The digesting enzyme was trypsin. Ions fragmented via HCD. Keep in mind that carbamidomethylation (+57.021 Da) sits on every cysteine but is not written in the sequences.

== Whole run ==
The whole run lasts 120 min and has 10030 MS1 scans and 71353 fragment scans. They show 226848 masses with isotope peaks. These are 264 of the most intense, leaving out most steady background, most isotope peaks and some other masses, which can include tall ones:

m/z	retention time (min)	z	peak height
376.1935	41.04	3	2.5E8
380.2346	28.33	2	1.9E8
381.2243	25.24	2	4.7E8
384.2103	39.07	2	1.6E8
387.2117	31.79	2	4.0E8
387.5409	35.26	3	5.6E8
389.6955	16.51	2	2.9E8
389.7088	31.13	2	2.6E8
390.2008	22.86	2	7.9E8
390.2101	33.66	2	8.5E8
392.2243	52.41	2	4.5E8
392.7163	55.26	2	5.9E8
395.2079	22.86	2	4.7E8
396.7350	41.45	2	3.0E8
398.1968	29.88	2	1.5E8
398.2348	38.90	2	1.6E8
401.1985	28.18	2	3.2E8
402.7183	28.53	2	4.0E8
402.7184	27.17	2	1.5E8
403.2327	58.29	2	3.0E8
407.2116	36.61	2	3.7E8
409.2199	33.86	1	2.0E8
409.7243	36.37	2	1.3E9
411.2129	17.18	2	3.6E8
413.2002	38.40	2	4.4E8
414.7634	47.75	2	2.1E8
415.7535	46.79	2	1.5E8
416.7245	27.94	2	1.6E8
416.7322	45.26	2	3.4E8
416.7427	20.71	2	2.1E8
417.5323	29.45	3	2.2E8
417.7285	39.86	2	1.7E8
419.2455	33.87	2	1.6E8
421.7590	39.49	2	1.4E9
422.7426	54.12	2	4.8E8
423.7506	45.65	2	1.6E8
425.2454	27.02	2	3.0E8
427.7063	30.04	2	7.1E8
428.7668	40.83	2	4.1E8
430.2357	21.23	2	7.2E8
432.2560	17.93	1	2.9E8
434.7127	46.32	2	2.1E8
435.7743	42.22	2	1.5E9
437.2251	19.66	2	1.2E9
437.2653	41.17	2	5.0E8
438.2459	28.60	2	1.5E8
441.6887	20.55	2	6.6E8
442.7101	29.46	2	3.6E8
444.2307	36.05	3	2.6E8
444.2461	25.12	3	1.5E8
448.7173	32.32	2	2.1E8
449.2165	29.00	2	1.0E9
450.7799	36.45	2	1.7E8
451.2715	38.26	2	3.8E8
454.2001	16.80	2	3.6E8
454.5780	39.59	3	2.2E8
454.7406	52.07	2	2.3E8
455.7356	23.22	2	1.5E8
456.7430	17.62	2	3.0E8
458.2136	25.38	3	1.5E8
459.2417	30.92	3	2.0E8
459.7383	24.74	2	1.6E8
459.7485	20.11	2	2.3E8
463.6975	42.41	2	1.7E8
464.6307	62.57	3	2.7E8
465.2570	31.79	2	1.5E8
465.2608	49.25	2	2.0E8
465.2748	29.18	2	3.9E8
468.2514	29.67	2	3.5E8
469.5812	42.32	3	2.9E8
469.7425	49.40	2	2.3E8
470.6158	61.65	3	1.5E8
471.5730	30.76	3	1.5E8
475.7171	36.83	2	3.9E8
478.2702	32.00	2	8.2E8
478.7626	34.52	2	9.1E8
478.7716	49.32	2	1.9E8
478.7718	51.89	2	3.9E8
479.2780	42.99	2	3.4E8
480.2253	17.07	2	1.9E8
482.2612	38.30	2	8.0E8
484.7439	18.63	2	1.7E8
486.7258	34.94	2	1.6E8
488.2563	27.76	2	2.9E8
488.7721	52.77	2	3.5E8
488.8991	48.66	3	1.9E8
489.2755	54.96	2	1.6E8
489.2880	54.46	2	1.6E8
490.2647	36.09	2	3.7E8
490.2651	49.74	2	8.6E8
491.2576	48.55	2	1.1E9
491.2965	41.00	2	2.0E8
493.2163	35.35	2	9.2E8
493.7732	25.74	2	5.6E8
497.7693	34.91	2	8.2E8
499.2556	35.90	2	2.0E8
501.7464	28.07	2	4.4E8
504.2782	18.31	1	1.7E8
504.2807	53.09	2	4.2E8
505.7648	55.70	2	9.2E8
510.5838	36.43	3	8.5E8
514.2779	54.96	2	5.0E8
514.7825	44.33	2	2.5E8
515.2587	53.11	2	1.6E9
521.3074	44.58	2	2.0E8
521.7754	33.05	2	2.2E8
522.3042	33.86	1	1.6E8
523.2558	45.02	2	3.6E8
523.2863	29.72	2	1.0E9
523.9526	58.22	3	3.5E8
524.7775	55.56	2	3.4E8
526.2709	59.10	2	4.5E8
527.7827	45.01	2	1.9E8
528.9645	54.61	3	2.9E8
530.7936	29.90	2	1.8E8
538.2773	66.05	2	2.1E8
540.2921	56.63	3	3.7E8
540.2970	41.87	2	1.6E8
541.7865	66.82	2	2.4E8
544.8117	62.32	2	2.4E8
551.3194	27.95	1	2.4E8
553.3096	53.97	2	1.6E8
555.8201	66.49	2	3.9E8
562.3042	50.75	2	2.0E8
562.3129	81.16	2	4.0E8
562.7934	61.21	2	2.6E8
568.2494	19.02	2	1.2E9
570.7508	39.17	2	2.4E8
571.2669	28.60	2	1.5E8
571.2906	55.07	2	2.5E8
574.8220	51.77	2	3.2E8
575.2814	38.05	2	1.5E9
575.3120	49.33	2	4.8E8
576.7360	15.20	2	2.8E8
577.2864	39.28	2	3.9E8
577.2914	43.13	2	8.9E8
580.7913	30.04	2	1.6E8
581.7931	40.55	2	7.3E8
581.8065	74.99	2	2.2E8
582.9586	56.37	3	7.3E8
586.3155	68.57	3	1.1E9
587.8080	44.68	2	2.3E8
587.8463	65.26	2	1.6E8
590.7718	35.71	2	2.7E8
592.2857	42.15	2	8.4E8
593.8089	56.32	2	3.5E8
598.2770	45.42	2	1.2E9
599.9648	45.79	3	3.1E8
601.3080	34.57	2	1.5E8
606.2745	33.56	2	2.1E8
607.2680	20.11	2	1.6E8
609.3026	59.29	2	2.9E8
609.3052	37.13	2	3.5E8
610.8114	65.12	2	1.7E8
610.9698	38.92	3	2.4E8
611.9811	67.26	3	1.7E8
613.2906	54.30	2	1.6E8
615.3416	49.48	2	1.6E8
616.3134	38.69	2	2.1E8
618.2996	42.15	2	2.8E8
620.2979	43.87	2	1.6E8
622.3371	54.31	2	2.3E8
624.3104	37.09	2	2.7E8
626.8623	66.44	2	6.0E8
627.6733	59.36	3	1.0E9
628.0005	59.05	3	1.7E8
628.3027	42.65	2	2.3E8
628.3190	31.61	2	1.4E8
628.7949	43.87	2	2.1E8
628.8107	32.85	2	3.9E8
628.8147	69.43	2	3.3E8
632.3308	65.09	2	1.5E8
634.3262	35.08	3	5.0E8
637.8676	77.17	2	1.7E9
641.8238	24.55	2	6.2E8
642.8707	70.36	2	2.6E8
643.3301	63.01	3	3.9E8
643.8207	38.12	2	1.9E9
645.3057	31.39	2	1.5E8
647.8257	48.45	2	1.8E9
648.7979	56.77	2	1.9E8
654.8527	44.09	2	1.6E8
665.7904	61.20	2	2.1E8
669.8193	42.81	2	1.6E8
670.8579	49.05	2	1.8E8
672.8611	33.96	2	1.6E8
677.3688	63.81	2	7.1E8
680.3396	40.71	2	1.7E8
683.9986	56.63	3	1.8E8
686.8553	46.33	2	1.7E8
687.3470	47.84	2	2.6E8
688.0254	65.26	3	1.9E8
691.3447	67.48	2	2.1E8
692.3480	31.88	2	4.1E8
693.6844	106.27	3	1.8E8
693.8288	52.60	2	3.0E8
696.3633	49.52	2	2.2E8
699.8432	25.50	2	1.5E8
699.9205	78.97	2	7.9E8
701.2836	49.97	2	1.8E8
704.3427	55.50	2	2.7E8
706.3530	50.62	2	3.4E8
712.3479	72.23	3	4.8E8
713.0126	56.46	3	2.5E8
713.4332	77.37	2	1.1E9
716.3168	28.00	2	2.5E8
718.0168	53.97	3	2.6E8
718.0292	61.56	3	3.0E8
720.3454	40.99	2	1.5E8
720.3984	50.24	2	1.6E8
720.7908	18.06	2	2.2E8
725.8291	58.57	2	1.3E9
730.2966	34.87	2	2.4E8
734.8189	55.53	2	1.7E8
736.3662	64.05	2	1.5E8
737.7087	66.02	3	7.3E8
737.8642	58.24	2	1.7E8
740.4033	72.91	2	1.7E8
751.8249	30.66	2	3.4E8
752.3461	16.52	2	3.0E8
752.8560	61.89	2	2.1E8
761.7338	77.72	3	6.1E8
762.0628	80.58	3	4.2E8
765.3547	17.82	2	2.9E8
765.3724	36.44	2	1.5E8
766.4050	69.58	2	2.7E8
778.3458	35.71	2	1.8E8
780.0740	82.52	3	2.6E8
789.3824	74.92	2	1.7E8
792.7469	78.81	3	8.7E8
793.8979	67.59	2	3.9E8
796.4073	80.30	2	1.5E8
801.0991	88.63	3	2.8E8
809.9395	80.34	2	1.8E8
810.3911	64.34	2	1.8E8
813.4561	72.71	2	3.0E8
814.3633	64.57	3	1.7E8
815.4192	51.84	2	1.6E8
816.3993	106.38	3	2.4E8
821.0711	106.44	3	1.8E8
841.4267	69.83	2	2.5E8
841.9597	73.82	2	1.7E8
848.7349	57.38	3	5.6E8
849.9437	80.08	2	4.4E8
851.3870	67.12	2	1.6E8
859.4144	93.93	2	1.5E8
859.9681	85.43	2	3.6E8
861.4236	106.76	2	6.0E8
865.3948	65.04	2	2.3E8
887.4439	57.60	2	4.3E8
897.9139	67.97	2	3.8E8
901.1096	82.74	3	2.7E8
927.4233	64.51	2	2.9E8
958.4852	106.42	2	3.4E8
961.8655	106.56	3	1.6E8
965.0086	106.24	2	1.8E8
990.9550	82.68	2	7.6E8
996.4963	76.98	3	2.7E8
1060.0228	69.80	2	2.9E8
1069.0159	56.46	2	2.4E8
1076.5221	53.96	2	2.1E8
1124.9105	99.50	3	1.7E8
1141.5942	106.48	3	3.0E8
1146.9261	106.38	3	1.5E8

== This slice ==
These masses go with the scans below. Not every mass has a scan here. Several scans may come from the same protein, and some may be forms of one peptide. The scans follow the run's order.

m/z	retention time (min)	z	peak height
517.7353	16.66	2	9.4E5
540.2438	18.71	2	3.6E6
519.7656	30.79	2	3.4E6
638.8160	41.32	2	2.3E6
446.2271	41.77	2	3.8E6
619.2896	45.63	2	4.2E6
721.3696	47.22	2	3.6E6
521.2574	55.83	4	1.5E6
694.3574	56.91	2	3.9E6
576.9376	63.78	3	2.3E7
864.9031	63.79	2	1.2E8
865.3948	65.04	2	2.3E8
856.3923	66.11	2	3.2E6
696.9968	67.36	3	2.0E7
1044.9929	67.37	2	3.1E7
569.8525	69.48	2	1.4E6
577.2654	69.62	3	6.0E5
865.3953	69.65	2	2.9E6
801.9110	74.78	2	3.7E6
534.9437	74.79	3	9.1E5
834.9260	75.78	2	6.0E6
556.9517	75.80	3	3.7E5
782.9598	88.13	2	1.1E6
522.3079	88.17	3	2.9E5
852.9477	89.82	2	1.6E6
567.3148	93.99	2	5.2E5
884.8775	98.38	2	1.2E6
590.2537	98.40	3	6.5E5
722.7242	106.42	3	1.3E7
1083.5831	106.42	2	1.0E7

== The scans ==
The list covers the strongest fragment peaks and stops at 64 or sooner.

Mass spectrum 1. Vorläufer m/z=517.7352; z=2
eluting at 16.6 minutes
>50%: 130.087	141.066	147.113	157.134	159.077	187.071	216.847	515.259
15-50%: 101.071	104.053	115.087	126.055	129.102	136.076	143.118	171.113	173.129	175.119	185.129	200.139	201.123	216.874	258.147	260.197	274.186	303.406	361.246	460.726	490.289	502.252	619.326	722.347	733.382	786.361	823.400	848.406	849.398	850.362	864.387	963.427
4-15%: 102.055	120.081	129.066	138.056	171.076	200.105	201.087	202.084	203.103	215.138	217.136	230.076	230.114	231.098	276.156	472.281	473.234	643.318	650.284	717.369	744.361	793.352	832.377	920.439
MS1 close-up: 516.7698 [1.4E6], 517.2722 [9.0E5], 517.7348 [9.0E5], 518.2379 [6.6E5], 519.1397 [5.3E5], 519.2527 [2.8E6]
Leading candidate: ADDNEETIK
Match probability: 99%
What each peak is: 102.055 E immonium, 129.102 y1-H2O+, 130.087 y1-NH3+, 147.113 y1+, 159.077 a2+, 187.071 b2+, 260.197 y2+, 361.246 y3+, 472.281 y4-H2O+, 490.289 y4+, 619.326 y5+, 733.382 y6+, 848.406 y7+, 963.427 y8+

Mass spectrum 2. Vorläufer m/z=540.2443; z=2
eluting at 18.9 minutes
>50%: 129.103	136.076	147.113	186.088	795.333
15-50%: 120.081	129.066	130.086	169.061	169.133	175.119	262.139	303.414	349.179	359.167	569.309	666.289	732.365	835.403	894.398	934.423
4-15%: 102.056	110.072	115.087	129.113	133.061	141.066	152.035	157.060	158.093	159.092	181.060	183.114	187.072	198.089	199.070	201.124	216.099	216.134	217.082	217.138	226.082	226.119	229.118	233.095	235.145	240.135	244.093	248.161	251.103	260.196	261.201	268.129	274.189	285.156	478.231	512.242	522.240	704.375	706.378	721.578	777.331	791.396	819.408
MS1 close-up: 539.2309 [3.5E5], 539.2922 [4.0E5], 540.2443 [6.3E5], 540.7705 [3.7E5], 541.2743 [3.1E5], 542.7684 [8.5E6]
Leading candidate: GQVEGMESSR
Match probability: 99%
What each peak is: 102.056 E immonium, 129.113 R immonium, 158.093 a2+, 169.061 b2-NH3+, 175.119 y1+, 186.088 b2+, 268.129 b3-NH3+, 285.156 b3+, 478.231 y4+, 666.289 y6+, 795.333 y7+, 894.398 y8+

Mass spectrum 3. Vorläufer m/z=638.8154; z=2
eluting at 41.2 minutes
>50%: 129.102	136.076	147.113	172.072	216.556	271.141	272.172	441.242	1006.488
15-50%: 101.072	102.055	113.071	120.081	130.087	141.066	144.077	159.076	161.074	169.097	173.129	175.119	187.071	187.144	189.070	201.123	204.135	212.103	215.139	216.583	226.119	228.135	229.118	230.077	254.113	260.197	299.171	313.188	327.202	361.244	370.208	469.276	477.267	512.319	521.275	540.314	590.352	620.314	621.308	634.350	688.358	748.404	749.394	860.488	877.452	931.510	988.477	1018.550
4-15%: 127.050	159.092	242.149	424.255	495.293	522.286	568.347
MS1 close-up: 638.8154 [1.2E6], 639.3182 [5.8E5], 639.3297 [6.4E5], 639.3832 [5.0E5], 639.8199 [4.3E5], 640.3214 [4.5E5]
Leading candidate: NGVEENICTLK
Match probability: 99%
What each peak is: 102.055 E immonium, 129.102 y1-H2O+, 130.087 y1-NH3+, 144.077 a2+, 147.113 y1+, 172.072 b2+, 254.113 b3-NH3+, 260.197 y2+, 271.141 b3+, 361.244 y3+, 521.275 y4+, 748.404 y6+, 877.452 y7+, 988.477 y8-H2O+, 1006.488 y8+

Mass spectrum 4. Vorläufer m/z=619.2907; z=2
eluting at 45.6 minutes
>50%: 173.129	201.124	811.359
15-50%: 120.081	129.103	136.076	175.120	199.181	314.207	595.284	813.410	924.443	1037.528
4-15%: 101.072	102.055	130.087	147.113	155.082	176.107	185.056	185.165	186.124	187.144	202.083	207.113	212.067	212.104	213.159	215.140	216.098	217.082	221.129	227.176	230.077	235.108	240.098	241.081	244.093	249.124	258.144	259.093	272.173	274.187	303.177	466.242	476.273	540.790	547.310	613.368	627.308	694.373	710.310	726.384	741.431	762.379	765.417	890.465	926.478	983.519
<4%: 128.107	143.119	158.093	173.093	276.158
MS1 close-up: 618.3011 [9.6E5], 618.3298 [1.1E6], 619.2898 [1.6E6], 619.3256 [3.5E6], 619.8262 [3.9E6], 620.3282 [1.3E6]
Leading candidate: DNNEAFATLDK
Match probability: 90%
What each peak is: 102.055 E immonium, 120.081 F immonium, 129.103 y1-H2O+, 130.087 y1-NH3+, 147.113 y1+, 202.083 a2+, 212.067 b2-H2O+, 230.077 b2+, 476.273 y4+, 547.310 y5+, 694.373 y6+, 765.417 y7+

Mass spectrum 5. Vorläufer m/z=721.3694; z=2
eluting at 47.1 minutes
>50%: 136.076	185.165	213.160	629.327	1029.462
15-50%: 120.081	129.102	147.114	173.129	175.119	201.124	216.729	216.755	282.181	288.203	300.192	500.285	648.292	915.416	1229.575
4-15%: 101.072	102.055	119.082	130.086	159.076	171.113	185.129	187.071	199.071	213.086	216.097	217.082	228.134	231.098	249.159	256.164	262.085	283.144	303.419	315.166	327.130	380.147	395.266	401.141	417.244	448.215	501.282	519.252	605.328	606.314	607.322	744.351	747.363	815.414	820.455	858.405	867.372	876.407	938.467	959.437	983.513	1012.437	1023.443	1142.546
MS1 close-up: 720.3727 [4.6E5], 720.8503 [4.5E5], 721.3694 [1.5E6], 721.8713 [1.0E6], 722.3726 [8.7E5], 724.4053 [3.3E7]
Leading candidate: VLSINGNDPDEIR
Match probability: 99%
What each peak is: 102.055 E immonium, 173.129 int(LS-CO), 175.119 y1+, 185.165 a2+, 201.124 int(LS), 213.086 int(DP), 213.160 b2+, 228.134 int(IN), 282.181 b3-H2O+, 288.203 y2+, 300.192 b3+, 315.166 int(SIN), 327.130 int(NDP), 395.266 b4-H2O+, 401.141 int(NGND), 417.244 y3+, 629.327 y5+, 744.351 y6+, 915.416 y8+, 1012.437 y9-NH3+, 1029.462 y9+, 1142.546 y10+, 1229.575 y11+

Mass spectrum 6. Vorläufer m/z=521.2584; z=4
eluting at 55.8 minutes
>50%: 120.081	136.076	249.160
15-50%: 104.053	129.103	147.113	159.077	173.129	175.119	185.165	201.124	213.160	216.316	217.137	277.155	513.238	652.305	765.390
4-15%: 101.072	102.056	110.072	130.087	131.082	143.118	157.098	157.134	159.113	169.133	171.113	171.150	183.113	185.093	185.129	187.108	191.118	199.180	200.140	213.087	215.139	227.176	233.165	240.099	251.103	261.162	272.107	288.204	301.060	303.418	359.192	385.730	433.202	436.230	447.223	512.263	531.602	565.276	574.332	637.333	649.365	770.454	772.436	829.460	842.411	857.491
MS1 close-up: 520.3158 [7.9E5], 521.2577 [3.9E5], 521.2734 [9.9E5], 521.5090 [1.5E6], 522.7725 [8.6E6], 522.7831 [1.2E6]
Leading candidate: ASMISPDFVGHTVAVHN(deam)GNK
Match probability: 30%
Not ruled out: ASMISPDFVGHTVAVHNGN(deam)K (prob. 5%)
Too few site-determining ions to place the modification firmly.
What each peak is for the leading candidate: 104.053 M immonium, 110.072 H immonium, 120.081 F immonium, 129.103 y1-H2O+, 130.087 y1-NH3+, 131.082 y2++, 147.113 y1+, 159.077 b2+, 272.107 b3-H2O+, 433.202 y4+, 531.602 y15+++, 652.305 y6-NH3+

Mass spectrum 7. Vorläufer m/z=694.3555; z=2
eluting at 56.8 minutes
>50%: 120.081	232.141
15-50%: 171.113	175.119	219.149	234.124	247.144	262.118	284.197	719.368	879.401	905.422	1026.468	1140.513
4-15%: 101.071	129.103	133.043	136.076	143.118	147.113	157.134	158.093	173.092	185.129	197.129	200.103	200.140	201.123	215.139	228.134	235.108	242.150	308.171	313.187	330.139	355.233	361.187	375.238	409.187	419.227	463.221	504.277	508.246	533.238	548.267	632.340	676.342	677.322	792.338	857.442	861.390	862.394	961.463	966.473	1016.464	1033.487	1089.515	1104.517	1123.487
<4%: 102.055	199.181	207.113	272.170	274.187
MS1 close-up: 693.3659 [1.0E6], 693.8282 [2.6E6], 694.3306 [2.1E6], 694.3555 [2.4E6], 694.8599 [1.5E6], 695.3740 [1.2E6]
Leading candidate: GLLAQLDEEGNTK
Match probability: 99%
What each peak is: 101.071 Q immonium, 102.055 E immonium, 129.103 y1-H2O+, 143.118 a2+, 147.113 y1+, 171.113 b2+, 284.197 b3+, 355.233 b4+, 419.227 y4+, 548.267 y5+, 792.338 y7+, 905.422 y8+, 1033.487 y9+, 1104.517 y10+
Likely interfering peptide: VFNFCSQETVR [z=2] - 175.119 y1+, 247.144 b2+, 274.187 y2+, 361.187 b3+, 375.238 y3+, 504.277 y4+, 632.340 y5+, 719.368 y6+, 879.401 y7+, 1026.468 y8+, 1140.513 y9+

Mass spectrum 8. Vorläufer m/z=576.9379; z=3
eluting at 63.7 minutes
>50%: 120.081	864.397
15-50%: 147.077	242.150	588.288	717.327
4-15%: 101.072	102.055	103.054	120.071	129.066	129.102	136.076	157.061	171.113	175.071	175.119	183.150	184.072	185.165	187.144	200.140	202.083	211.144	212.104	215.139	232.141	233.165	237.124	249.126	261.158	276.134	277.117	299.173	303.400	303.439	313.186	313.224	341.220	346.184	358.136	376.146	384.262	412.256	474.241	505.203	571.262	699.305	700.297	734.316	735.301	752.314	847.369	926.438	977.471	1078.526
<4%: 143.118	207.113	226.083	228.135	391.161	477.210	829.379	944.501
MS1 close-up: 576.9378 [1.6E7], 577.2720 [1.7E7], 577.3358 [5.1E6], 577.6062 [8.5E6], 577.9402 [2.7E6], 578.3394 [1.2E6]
Leading candidate: SSNSFQTLFENQNGR
Match probability: 99%
What each peak is: 101.072 Q immonium, 102.055 E immonium, 120.081 F immonium, 147.077 a2+, 157.061 b2-H2O+, 175.071 b2+, 175.119 y1+, 184.072 int(SN-H2O), 187.144 int(TL-CO), 202.083 int(SN), 215.139 int(TL), 232.141 y2+, 233.165 int(LF-CO), 261.158 int(LF), 276.134 int(FQ), 277.117 int(FE), 346.184 y3+, 358.136 b4-H2O+, 376.146 b4+, 391.161 int(FEN), 474.241 y4+, 477.210 int(NSFQ), 505.203 b5-H2O+, 571.262 precursor-NH3+++, 588.288 y5+, 700.297 y6-NH3+, 717.327 y6+, 734.316 b7-H2O+, 735.301 b7-NH3+, 752.314 b7+, 847.369 y7-NH3+, 864.397 y7+, 977.471 y8+, 1078.526 y9+

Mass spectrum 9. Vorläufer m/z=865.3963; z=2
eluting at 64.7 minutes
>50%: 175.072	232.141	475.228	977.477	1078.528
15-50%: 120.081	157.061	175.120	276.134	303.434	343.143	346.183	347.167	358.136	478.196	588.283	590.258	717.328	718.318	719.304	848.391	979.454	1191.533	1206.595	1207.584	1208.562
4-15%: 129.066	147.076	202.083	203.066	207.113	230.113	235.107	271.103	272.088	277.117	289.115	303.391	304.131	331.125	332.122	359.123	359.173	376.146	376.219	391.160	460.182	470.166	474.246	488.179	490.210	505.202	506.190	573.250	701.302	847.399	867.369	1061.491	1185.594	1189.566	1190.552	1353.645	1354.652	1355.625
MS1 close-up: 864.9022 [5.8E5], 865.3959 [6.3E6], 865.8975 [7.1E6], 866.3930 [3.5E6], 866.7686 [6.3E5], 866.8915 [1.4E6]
Relative to scan 8, the neutral mass is about 0.99 Da heavier. Recurring here: scan 8's y1+, y2+, y3+, y4+, y5+, y6+, y8+ and y9+.
Leading candidate: SSNSFQ(deam)TLFENQNGR
Match probability: 75%
Not ruled out: SSNSFQTLFENQNGR with an M+1 precursor (prob. 20%)
Either deamidation, or the instrument picked a heavier isotope.
What each peak is for the leading candidate: 120.081 F immonium, 147.076 a2+, 157.061 b2-H2O+, 175.072 b2+, 175.120 y1+, 202.083 int(SN), 207.113 int(SF-CO), 232.141 y2+, 235.107 int(SF), 271.103 b3-H2O+, 272.088 b3-NH3+, 277.117 int(FQ(deam)), 289.115 b3+, 346.183 y3+, 358.136 b4-H2O+, 359.123 b4-NH3+, 376.146 b4+, 391.160 int(FEN), 474.246 y4+, 478.196 int(NSFQ(deam)), 505.202 b5-H2O+, 506.190 b5-NH3+, 588.283 y5+, 717.328 y6+, 848.391 b8-H2O+, 977.477 y8+, 1061.491 y9-NH3+, 1078.528 y9+, 1189.566 y10-H2O+, 1190.552 y10-NH3+, 1207.584 y10+, 1354.652 y11+

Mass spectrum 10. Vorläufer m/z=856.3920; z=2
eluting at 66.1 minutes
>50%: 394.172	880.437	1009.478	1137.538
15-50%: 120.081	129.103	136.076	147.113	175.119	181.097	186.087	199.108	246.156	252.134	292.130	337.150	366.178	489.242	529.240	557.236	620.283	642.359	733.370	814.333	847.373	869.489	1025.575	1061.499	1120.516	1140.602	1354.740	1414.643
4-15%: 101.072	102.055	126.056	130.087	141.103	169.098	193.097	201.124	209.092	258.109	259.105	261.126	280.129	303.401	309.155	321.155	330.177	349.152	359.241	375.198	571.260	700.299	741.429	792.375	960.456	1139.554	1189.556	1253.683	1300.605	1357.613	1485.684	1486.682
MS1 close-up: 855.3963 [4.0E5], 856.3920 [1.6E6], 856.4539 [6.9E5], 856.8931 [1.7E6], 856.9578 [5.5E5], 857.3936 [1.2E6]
Leading candidate: SSNSFQTLFEN(-nh3)QNGR
Match probability: 15%
Not ruled out: SSNSFQTLFENQN(-nh3)GR (prob. 15%); SSNSFQTLFENQ(-nh3)NGR (prob. 10%)
Too few site-determining ions to place the modification firmly.
What each peak is for the leading candidate: 101.072 Q immonium, 102.055 E immonium, 120.081 F immonium, 175.119 y1+, 571.260 y5+, 700.299 y6+, 847.373 y7+, 960.456 y8+, 1061.499 y9+, 1189.556 y10+

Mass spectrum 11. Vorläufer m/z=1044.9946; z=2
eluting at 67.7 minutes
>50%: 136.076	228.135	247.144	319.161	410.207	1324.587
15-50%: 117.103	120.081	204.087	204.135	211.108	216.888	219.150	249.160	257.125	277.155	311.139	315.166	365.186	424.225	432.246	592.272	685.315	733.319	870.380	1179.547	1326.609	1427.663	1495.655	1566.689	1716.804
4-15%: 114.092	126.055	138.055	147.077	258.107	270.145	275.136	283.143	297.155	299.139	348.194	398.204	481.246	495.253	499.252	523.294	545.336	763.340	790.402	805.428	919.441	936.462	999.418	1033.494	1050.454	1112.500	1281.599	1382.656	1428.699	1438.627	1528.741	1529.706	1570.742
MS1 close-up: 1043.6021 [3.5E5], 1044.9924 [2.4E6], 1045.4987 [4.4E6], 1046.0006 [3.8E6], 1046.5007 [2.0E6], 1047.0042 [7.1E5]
Leading candidate: VFYLAGNPDIEHPETMQQ
Match probability: 99%
What each peak is: 120.081 F immonium, 136.076 Y immonium, 147.077 y1+, 219.150 a2+, 247.144 b2+, 257.125 y2-H2O+, 258.107 y2-NH3+, 275.136 y2+, 348.194 int(YLA), 410.207 b3+, 424.225 int(FYL), 523.294 b4+, 592.272 int(PDIEH), 733.319 y6+, 870.380 y7+, 999.418 y8+, 1112.500 y9+, 1324.587 y11+, 1438.627 y12+, 1495.655 y13+, 1566.689 y14+

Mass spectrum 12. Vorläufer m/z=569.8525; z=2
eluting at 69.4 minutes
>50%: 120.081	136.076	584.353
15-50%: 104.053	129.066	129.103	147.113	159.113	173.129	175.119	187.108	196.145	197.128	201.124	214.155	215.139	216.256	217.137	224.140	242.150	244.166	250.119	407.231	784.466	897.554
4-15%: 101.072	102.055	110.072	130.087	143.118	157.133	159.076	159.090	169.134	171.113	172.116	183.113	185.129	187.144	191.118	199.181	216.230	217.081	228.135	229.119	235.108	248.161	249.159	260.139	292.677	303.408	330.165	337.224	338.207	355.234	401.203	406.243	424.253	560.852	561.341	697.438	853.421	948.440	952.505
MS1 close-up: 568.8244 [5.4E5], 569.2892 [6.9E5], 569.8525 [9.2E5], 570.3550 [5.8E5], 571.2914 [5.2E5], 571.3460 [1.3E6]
Leading candidate: QLISIPAGLAR
Match probability: 99%
What each peak is: 101.072 a1+, 175.119 y1+, 214.155 a2+, 224.140 b2-H2O+, 242.150 b2+, 292.677 y6++, 337.224 b3-H2O+, 338.207 b3-NH3+, 355.234 b3+, 424.253 b4-H2O+, 561.341 precursor-NH3++, 584.353 y6+, 697.438 y7+, 784.466 y8+, 897.554 y9+

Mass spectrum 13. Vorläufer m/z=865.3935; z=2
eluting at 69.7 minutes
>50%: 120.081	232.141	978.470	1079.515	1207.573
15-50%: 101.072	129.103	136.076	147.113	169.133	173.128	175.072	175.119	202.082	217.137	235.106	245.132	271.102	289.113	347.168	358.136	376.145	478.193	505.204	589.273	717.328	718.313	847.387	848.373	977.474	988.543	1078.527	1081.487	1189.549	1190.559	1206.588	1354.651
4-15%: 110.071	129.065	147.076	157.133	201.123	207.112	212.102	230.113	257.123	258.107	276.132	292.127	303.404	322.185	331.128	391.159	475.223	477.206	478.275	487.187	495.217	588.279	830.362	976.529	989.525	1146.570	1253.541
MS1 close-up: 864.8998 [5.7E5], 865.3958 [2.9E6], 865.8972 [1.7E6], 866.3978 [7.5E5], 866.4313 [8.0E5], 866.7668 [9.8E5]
Compared with scan 8, this peptide measures about 0.98 Da heavier. Shared peaks include scan 8's b2+, b4+, y1+ and y2+. Moved by the same mass: scan 8's y3+ to 347.168, y4+ to 475.223, y5+ to 589.273, y6+ to 718.313, y8+ to 978.470.
Leading candidate: SSNSFQTLFENQN(deam)GR
Match probability: 99%
What each peak is: 101.072 Q immonium, 120.081 F immonium, 147.076 a2+, 175.072 b2+, 175.119 y1+, 202.082 int(SN), 207.112 int(SF-CO), 212.102 int(QT-H2O), 230.113 int(QT), 232.141 y2+, 235.106 int(SF), 271.102 b3-H2O+, 276.132 int(FQ), 289.113 b3+, 347.168 y3+, 358.136 b4-H2O+, 376.145 b4+, 391.159 int(FEN), 475.223 y4+, 505.204 b5-H2O+, 589.273 y5+, 718.313 y6+, 848.373 b8-NH3+, 978.470 y8+, 1079.515 y9+, 1207.573 y10+, 1354.651 y11+

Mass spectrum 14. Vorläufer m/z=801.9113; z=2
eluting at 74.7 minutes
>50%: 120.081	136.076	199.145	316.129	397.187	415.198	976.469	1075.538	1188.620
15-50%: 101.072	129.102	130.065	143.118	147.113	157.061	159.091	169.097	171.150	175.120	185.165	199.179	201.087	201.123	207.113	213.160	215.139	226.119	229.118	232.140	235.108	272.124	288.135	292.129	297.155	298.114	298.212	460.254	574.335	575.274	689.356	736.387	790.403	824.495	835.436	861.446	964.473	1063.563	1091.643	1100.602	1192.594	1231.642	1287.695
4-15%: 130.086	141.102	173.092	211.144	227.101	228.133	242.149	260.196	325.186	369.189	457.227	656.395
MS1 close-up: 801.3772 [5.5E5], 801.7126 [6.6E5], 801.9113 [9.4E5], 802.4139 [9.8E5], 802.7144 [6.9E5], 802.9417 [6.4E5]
Leading candidate: EWVIVDATDQTLGR
Match probability: 99%
What each peak is: 101.072 Q immonium, 159.091 W immonium, 175.120 y1+, 232.140 y2+, 288.135 a2+, 298.114 b2-H2O+, 316.129 b2+, 397.187 b3-H2O+, 415.198 b3+, 574.335 y5+, 689.356 y6+, 790.403 y7+, 861.446 y8+, 976.469 y9+, 1075.538 y10+, 1188.620 y11+, 1287.695 y12+

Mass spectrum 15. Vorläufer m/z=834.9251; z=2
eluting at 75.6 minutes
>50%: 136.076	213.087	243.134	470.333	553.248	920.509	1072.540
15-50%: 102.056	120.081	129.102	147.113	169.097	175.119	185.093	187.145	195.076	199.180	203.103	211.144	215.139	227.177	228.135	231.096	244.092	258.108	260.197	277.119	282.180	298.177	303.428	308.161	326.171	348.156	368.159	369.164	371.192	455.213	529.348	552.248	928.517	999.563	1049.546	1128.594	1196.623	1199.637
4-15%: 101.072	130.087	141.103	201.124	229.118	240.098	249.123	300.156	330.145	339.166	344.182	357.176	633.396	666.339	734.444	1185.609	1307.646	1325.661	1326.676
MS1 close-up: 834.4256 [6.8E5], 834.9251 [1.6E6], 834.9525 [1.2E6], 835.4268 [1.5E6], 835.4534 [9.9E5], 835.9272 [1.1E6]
Leading candidate: ETIEFEGETYPLLK
Match probability: 99%
What each peak is: 102.056 a1+, 120.081 F immonium, 129.102 y1-H2O+, 130.087 y1-NH3+, 136.076 Y immonium, 147.113 y1+, 203.103 a2+, 213.087 b2-H2O+, 231.096 b2+, 260.197 y2+, 326.171 b3-H2O+, 344.182 b3+, 455.213 b4-H2O+, 470.333 y4+, 633.396 y5+, 734.444 y6+, 920.509 y8+, 1049.546 y9+, 1196.623 y10+, 1307.646 y11-H2O+, 1325.661 y11+

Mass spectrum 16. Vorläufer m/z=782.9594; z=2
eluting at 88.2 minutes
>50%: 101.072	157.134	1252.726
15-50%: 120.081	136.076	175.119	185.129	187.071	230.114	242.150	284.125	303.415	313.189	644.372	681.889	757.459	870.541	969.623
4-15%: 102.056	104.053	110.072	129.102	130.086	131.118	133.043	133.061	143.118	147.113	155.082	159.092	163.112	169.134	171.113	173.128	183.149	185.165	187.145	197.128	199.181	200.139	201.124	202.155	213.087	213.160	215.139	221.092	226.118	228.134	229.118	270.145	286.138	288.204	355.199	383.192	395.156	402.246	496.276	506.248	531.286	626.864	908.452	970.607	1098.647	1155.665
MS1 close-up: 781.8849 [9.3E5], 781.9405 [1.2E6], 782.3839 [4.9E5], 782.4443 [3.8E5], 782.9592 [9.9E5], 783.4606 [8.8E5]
Leading candidate: ALQPGEVLLLENLR
Match probability: 99%
What each peak is: 101.072 Q immonium, 102.056 E immonium, 155.082 int(PG), 157.134 a2+, 175.119 y1+, 185.129 b2+, 185.165 int(VL-CO), 187.071 int(GE), 200.139 int(NL-CO), 201.124 int(EV-CO), 213.160 int(VL), 226.118 int(QP), 228.134 int(NL), 229.118 int(EV), 242.150 int(LQ), 284.125 int(PGE), 286.138 int(GEV), 288.204 y2+, 313.189 b3+, 383.192 int(PGEV), 402.246 y3+, 496.276 int(PGEVL), 531.286 y4+, 626.864 y11++, 644.372 y5+, 681.889 y12-H2O++, 757.459 y6+, 870.541 y7+, 969.623 y8+, 1098.647 y9+, 1155.665 y10+, 1252.726 y11+

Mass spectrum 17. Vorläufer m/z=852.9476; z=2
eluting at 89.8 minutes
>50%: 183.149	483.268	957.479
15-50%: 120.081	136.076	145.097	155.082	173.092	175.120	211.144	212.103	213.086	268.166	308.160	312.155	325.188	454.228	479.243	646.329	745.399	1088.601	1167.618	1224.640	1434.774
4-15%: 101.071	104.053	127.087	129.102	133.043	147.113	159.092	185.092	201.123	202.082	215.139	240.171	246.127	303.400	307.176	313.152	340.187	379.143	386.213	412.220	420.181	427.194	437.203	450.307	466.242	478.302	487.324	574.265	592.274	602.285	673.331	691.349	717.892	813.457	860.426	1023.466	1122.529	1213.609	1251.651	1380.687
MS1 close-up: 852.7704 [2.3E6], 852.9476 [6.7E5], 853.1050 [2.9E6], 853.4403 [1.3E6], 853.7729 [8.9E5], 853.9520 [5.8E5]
Leading candidate: NPLEYPDFLEVQLK
Match probability: 90%
What each peak is: 101.071 Q immonium, 120.081 F immonium, 129.102 y1-H2O+, 136.076 Y immonium, 147.113 y1+, 212.103 b2+, 307.176 b3-H2O+, 308.160 b3-NH3+, 325.188 b3+, 437.203 b4-NH3+, 454.228 b4+, 487.324 y4+, 1088.601 y9+, 1251.651 y10+, 1380.687 y11+
Likely interfering peptide: TASGGAFVMSNVPIGPLPDVYPPNR [z=3] - 173.092 b2+, 175.120 y1+, 386.213 y3+, 483.268 y4+, 592.274 b7+, 646.329 y5+, 745.399 y6+, 860.426 y7+, 957.479 y8+, 1122.529 b12+, 1167.618 y10+, 1224.640 y11+, 1434.774 y13+

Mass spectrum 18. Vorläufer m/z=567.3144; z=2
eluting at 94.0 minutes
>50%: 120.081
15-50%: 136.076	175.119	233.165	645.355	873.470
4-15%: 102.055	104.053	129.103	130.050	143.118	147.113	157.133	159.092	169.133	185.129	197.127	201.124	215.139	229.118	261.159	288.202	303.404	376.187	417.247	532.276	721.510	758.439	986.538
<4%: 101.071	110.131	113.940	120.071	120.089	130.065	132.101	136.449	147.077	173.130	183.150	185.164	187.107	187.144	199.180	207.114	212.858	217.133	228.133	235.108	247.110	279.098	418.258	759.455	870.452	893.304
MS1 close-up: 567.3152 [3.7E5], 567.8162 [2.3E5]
Leading candidate: FLDILDELR
Match probability: 99%
What each peak is: 102.055 E immonium, 120.081 F immonium, 175.119 y1+, 201.124 int(LD-CO), 229.118 int(LD), 233.165 a2+, 261.159 b2+, 288.202 y2+, 376.187 b3+, 417.247 y3+, 532.276 y4+, 645.355 y5+, 758.439 y6+, 873.470 y7+, 986.538 y8+

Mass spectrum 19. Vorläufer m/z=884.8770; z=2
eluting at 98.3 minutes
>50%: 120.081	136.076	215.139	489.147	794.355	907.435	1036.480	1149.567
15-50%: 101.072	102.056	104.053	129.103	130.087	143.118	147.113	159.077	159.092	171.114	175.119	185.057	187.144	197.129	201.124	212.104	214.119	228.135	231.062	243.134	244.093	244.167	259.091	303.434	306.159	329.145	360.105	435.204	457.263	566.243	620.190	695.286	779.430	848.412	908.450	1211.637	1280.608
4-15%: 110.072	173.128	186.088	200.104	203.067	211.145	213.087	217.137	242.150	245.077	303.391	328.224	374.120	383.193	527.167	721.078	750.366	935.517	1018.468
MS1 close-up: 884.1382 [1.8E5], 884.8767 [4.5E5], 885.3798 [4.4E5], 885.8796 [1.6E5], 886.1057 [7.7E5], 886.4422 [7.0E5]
Leading candidate: DDEEMLELVEMEMR
Match probability: 99%
What each peak is: 102.056 E immonium, 104.053 M immonium, 175.119 y1+, 203.067 a2+, 231.062 b2+, 306.159 y2+, 360.105 b3+, 374.120 int(DEE), 435.204 y3+, 489.147 b4+, 566.243 y4+, 620.190 b5+, 695.286 y5+, 794.355 y6+, 907.435 y7+, 1018.468 y8-H2O+, 1036.480 y8+, 1149.567 y9+, 1280.608 y10+

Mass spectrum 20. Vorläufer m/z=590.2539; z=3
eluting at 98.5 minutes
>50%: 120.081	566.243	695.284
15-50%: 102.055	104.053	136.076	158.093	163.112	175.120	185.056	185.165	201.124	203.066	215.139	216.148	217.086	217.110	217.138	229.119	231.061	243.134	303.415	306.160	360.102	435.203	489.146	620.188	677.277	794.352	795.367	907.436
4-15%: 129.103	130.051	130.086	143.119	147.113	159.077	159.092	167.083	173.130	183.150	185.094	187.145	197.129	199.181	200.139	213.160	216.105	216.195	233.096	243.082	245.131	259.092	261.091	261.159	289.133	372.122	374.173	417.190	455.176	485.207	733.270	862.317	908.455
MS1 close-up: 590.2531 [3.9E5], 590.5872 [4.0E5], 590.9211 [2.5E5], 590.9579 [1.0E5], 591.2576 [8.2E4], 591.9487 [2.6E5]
The same neutral mass as scan 19, in a different charge state and at about the same time. Recurring here: scan 19's b5+, y1+, y2+, y3+, y4+, y5+, y6+ and y7+.
Leading candidate: DDEEMLELVEMEMR
Match probability: 99%
What each peak is: 102.055 E immonium, 104.053 M immonium, 158.093 y1-NH3+, 175.120 y1+, 185.165 int(LV-CO), 201.124 int(VE-CO), 203.066 a2+, 213.160 int(LV), 215.139 int(LE-CO), 217.138 int(ML-CO), 229.119 int(VE), 231.061 b2+, 233.096 int(EM-CO), 243.082 int(EM-H2O), 243.134 int(LE), 245.131 int(ML), 259.092 int(EE), 261.091 int(EM), 289.133 y2-NH3+, 306.160 y2+, 360.102 b3+, 374.173 int(EML), 417.190 y3-H2O+, 435.203 y3+, 489.146 b4+, 566.243 y4+, 620.188 b5+, 677.277 y5-H2O+, 695.284 y5+, 733.270 b6+, 794.352 y6+, 862.317 b7+, 907.436 y7+

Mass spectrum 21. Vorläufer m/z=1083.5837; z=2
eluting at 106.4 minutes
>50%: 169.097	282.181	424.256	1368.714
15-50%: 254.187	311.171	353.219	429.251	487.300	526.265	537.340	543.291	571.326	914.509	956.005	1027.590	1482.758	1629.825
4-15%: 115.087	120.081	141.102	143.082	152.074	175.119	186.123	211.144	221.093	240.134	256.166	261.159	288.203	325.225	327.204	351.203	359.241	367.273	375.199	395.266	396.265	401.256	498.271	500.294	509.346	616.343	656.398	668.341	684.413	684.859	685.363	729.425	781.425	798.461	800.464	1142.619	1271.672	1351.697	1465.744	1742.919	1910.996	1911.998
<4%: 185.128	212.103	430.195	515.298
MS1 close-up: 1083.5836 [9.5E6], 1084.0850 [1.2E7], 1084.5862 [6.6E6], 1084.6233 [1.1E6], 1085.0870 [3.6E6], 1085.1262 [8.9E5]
Leading candidate: AALPAIFNPEDLNALEQALR
Match probability: 99%
What each peak is: 115.087 a2+, 120.081 F immonium, 141.102 int(PA-CO), 143.082 b2+, 169.097 int(PA), 175.119 y1+, 185.128 int(AL), 211.144 int(LP), 212.103 int(NP), 256.166 b3+, 261.159 int(IF), 282.181 int(ALP), 288.203 y2+, 325.225 a4+, 353.219 b4+, 359.241 y3+, 395.266 int(LPAI), 424.256 b5+, 429.251 int(PAIF), 487.300 y4+, 509.346 a6+, 537.340 b6+, 543.291 int(PAIFN), 616.343 y5+, 684.413 b7+, 684.859 y12++, 729.425 y6+, 781.425 b8-NH3+, 800.464 y7+, 914.509 y8+, 956.005 y17++, 1027.590 y9+, 1142.619 y10+, 1271.672 y11+, 1351.697 y12-NH3+, 1368.714 y12+, 1482.758 y13+, 1629.825 y14+, 1742.919 y15+, 1910.996 y17+, 1911.998 y17+ isotope

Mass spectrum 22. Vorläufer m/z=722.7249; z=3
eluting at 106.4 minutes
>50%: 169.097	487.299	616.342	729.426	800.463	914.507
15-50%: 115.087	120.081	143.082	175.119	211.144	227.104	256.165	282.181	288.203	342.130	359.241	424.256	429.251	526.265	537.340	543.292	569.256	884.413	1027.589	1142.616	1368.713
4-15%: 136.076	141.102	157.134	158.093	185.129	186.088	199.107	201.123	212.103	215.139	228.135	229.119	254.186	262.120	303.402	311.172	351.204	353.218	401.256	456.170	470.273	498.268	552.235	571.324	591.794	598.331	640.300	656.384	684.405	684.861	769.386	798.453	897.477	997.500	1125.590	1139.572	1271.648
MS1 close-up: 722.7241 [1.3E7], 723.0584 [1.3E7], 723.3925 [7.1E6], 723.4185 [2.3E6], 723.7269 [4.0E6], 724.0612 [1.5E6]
The same neutral mass as scan 21, in a different charge state and at about the same time. Shared peaks include that scan's y6+, y7+, y8+, y9+, y10+, y11+, y12+ and y12++.
Leading candidate: AALPAIFNPEDLNALEQALR
Match probability: 99%
What each peak is: 115.087 a2+, 120.081 F immonium, 141.102 int(PA-CO), 143.082 b2+, 157.134 int(AL-CO), 158.093 y1-NH3+, 169.097 int(PA), 175.119 y1+, 185.129 int(AL), 186.088 int(NA), 199.107 int(PE-CO), 201.123 int(DL-CO), 211.144 int(LP), 212.103 int(NP), 227.104 int(PE), 228.135 int(LN), 229.119 int(DL), 256.165 b3+, 262.120 int(FN), 282.181 int(ALP), 288.203 y2+, 342.130 int(PED), 353.218 b4+, 359.241 y3+, 424.256 b5+, 429.251 int(PAIF), 456.170 int(NPED), 470.273 y4-NH3+, 487.299 y4+, 537.340 b6+, 543.292 int(PAIFN), 569.256 int(PEDLN), 598.331 y5-H2O+, 616.342 y5+, 684.405 b7+, 684.861 y12++, 729.426 y6+, 798.453 b8+, 800.463 y7+, 897.477 y8-NH3+, 914.507 y8+, 1027.589 y9+, 1125.590 y10-NH3+, 1139.572 b11+, 1142.616 y10+, 1271.648 y11+, 1368.713 y12+

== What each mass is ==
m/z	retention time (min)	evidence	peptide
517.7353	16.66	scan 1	ADDNEETIK
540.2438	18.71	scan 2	GQVEGMESSR
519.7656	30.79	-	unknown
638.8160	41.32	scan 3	NGVEENICTLK
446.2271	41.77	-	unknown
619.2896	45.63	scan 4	DNNEAFATLDK
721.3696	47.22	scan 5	VLSINGNDPDEIR
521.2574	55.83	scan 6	ASMISPDFVGHTVAVHN(deam)GNK (only a guess)
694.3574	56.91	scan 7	GLLAQLDEEGNTK
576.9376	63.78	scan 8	SSNSFQTLFENQNGR
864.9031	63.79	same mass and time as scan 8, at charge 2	SSNSFQTLFENQNGR
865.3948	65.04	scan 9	SSNSFQ(deam)TLFENQNGR (uncertain)
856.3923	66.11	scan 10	SSNSFQTLFEN(-nh3)QNGR (only a guess)
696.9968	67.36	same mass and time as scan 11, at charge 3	VFYLAGNPDIEHPETMQQ
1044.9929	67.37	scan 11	VFYLAGNPDIEHPETMQQ
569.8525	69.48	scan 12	QLISIPAGLAR
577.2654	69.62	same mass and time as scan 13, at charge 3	SSNSFQTLFENQN(deam)GR
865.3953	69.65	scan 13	SSNSFQTLFENQN(deam)GR
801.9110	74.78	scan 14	EWVIVDATDQTLGR
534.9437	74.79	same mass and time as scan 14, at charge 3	EWVIVDATDQTLGR
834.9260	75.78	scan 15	ETIEFEGETYPLLK
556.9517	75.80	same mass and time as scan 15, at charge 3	ETIEFEGETYPLLK
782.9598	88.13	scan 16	ALQPGEVLLLENLR
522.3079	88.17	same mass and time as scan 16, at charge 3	ALQPGEVLLLENLR
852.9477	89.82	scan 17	NPLEYPDFLEVQLK
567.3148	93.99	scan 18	FLDILDELR
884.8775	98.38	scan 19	DDEEMLELVEMEMR
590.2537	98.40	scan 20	DDEEMLELVEMEMR
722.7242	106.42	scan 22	AALPAIFNPEDLNALEQALR
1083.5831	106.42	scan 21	AALPAIFNPEDLNALEQALR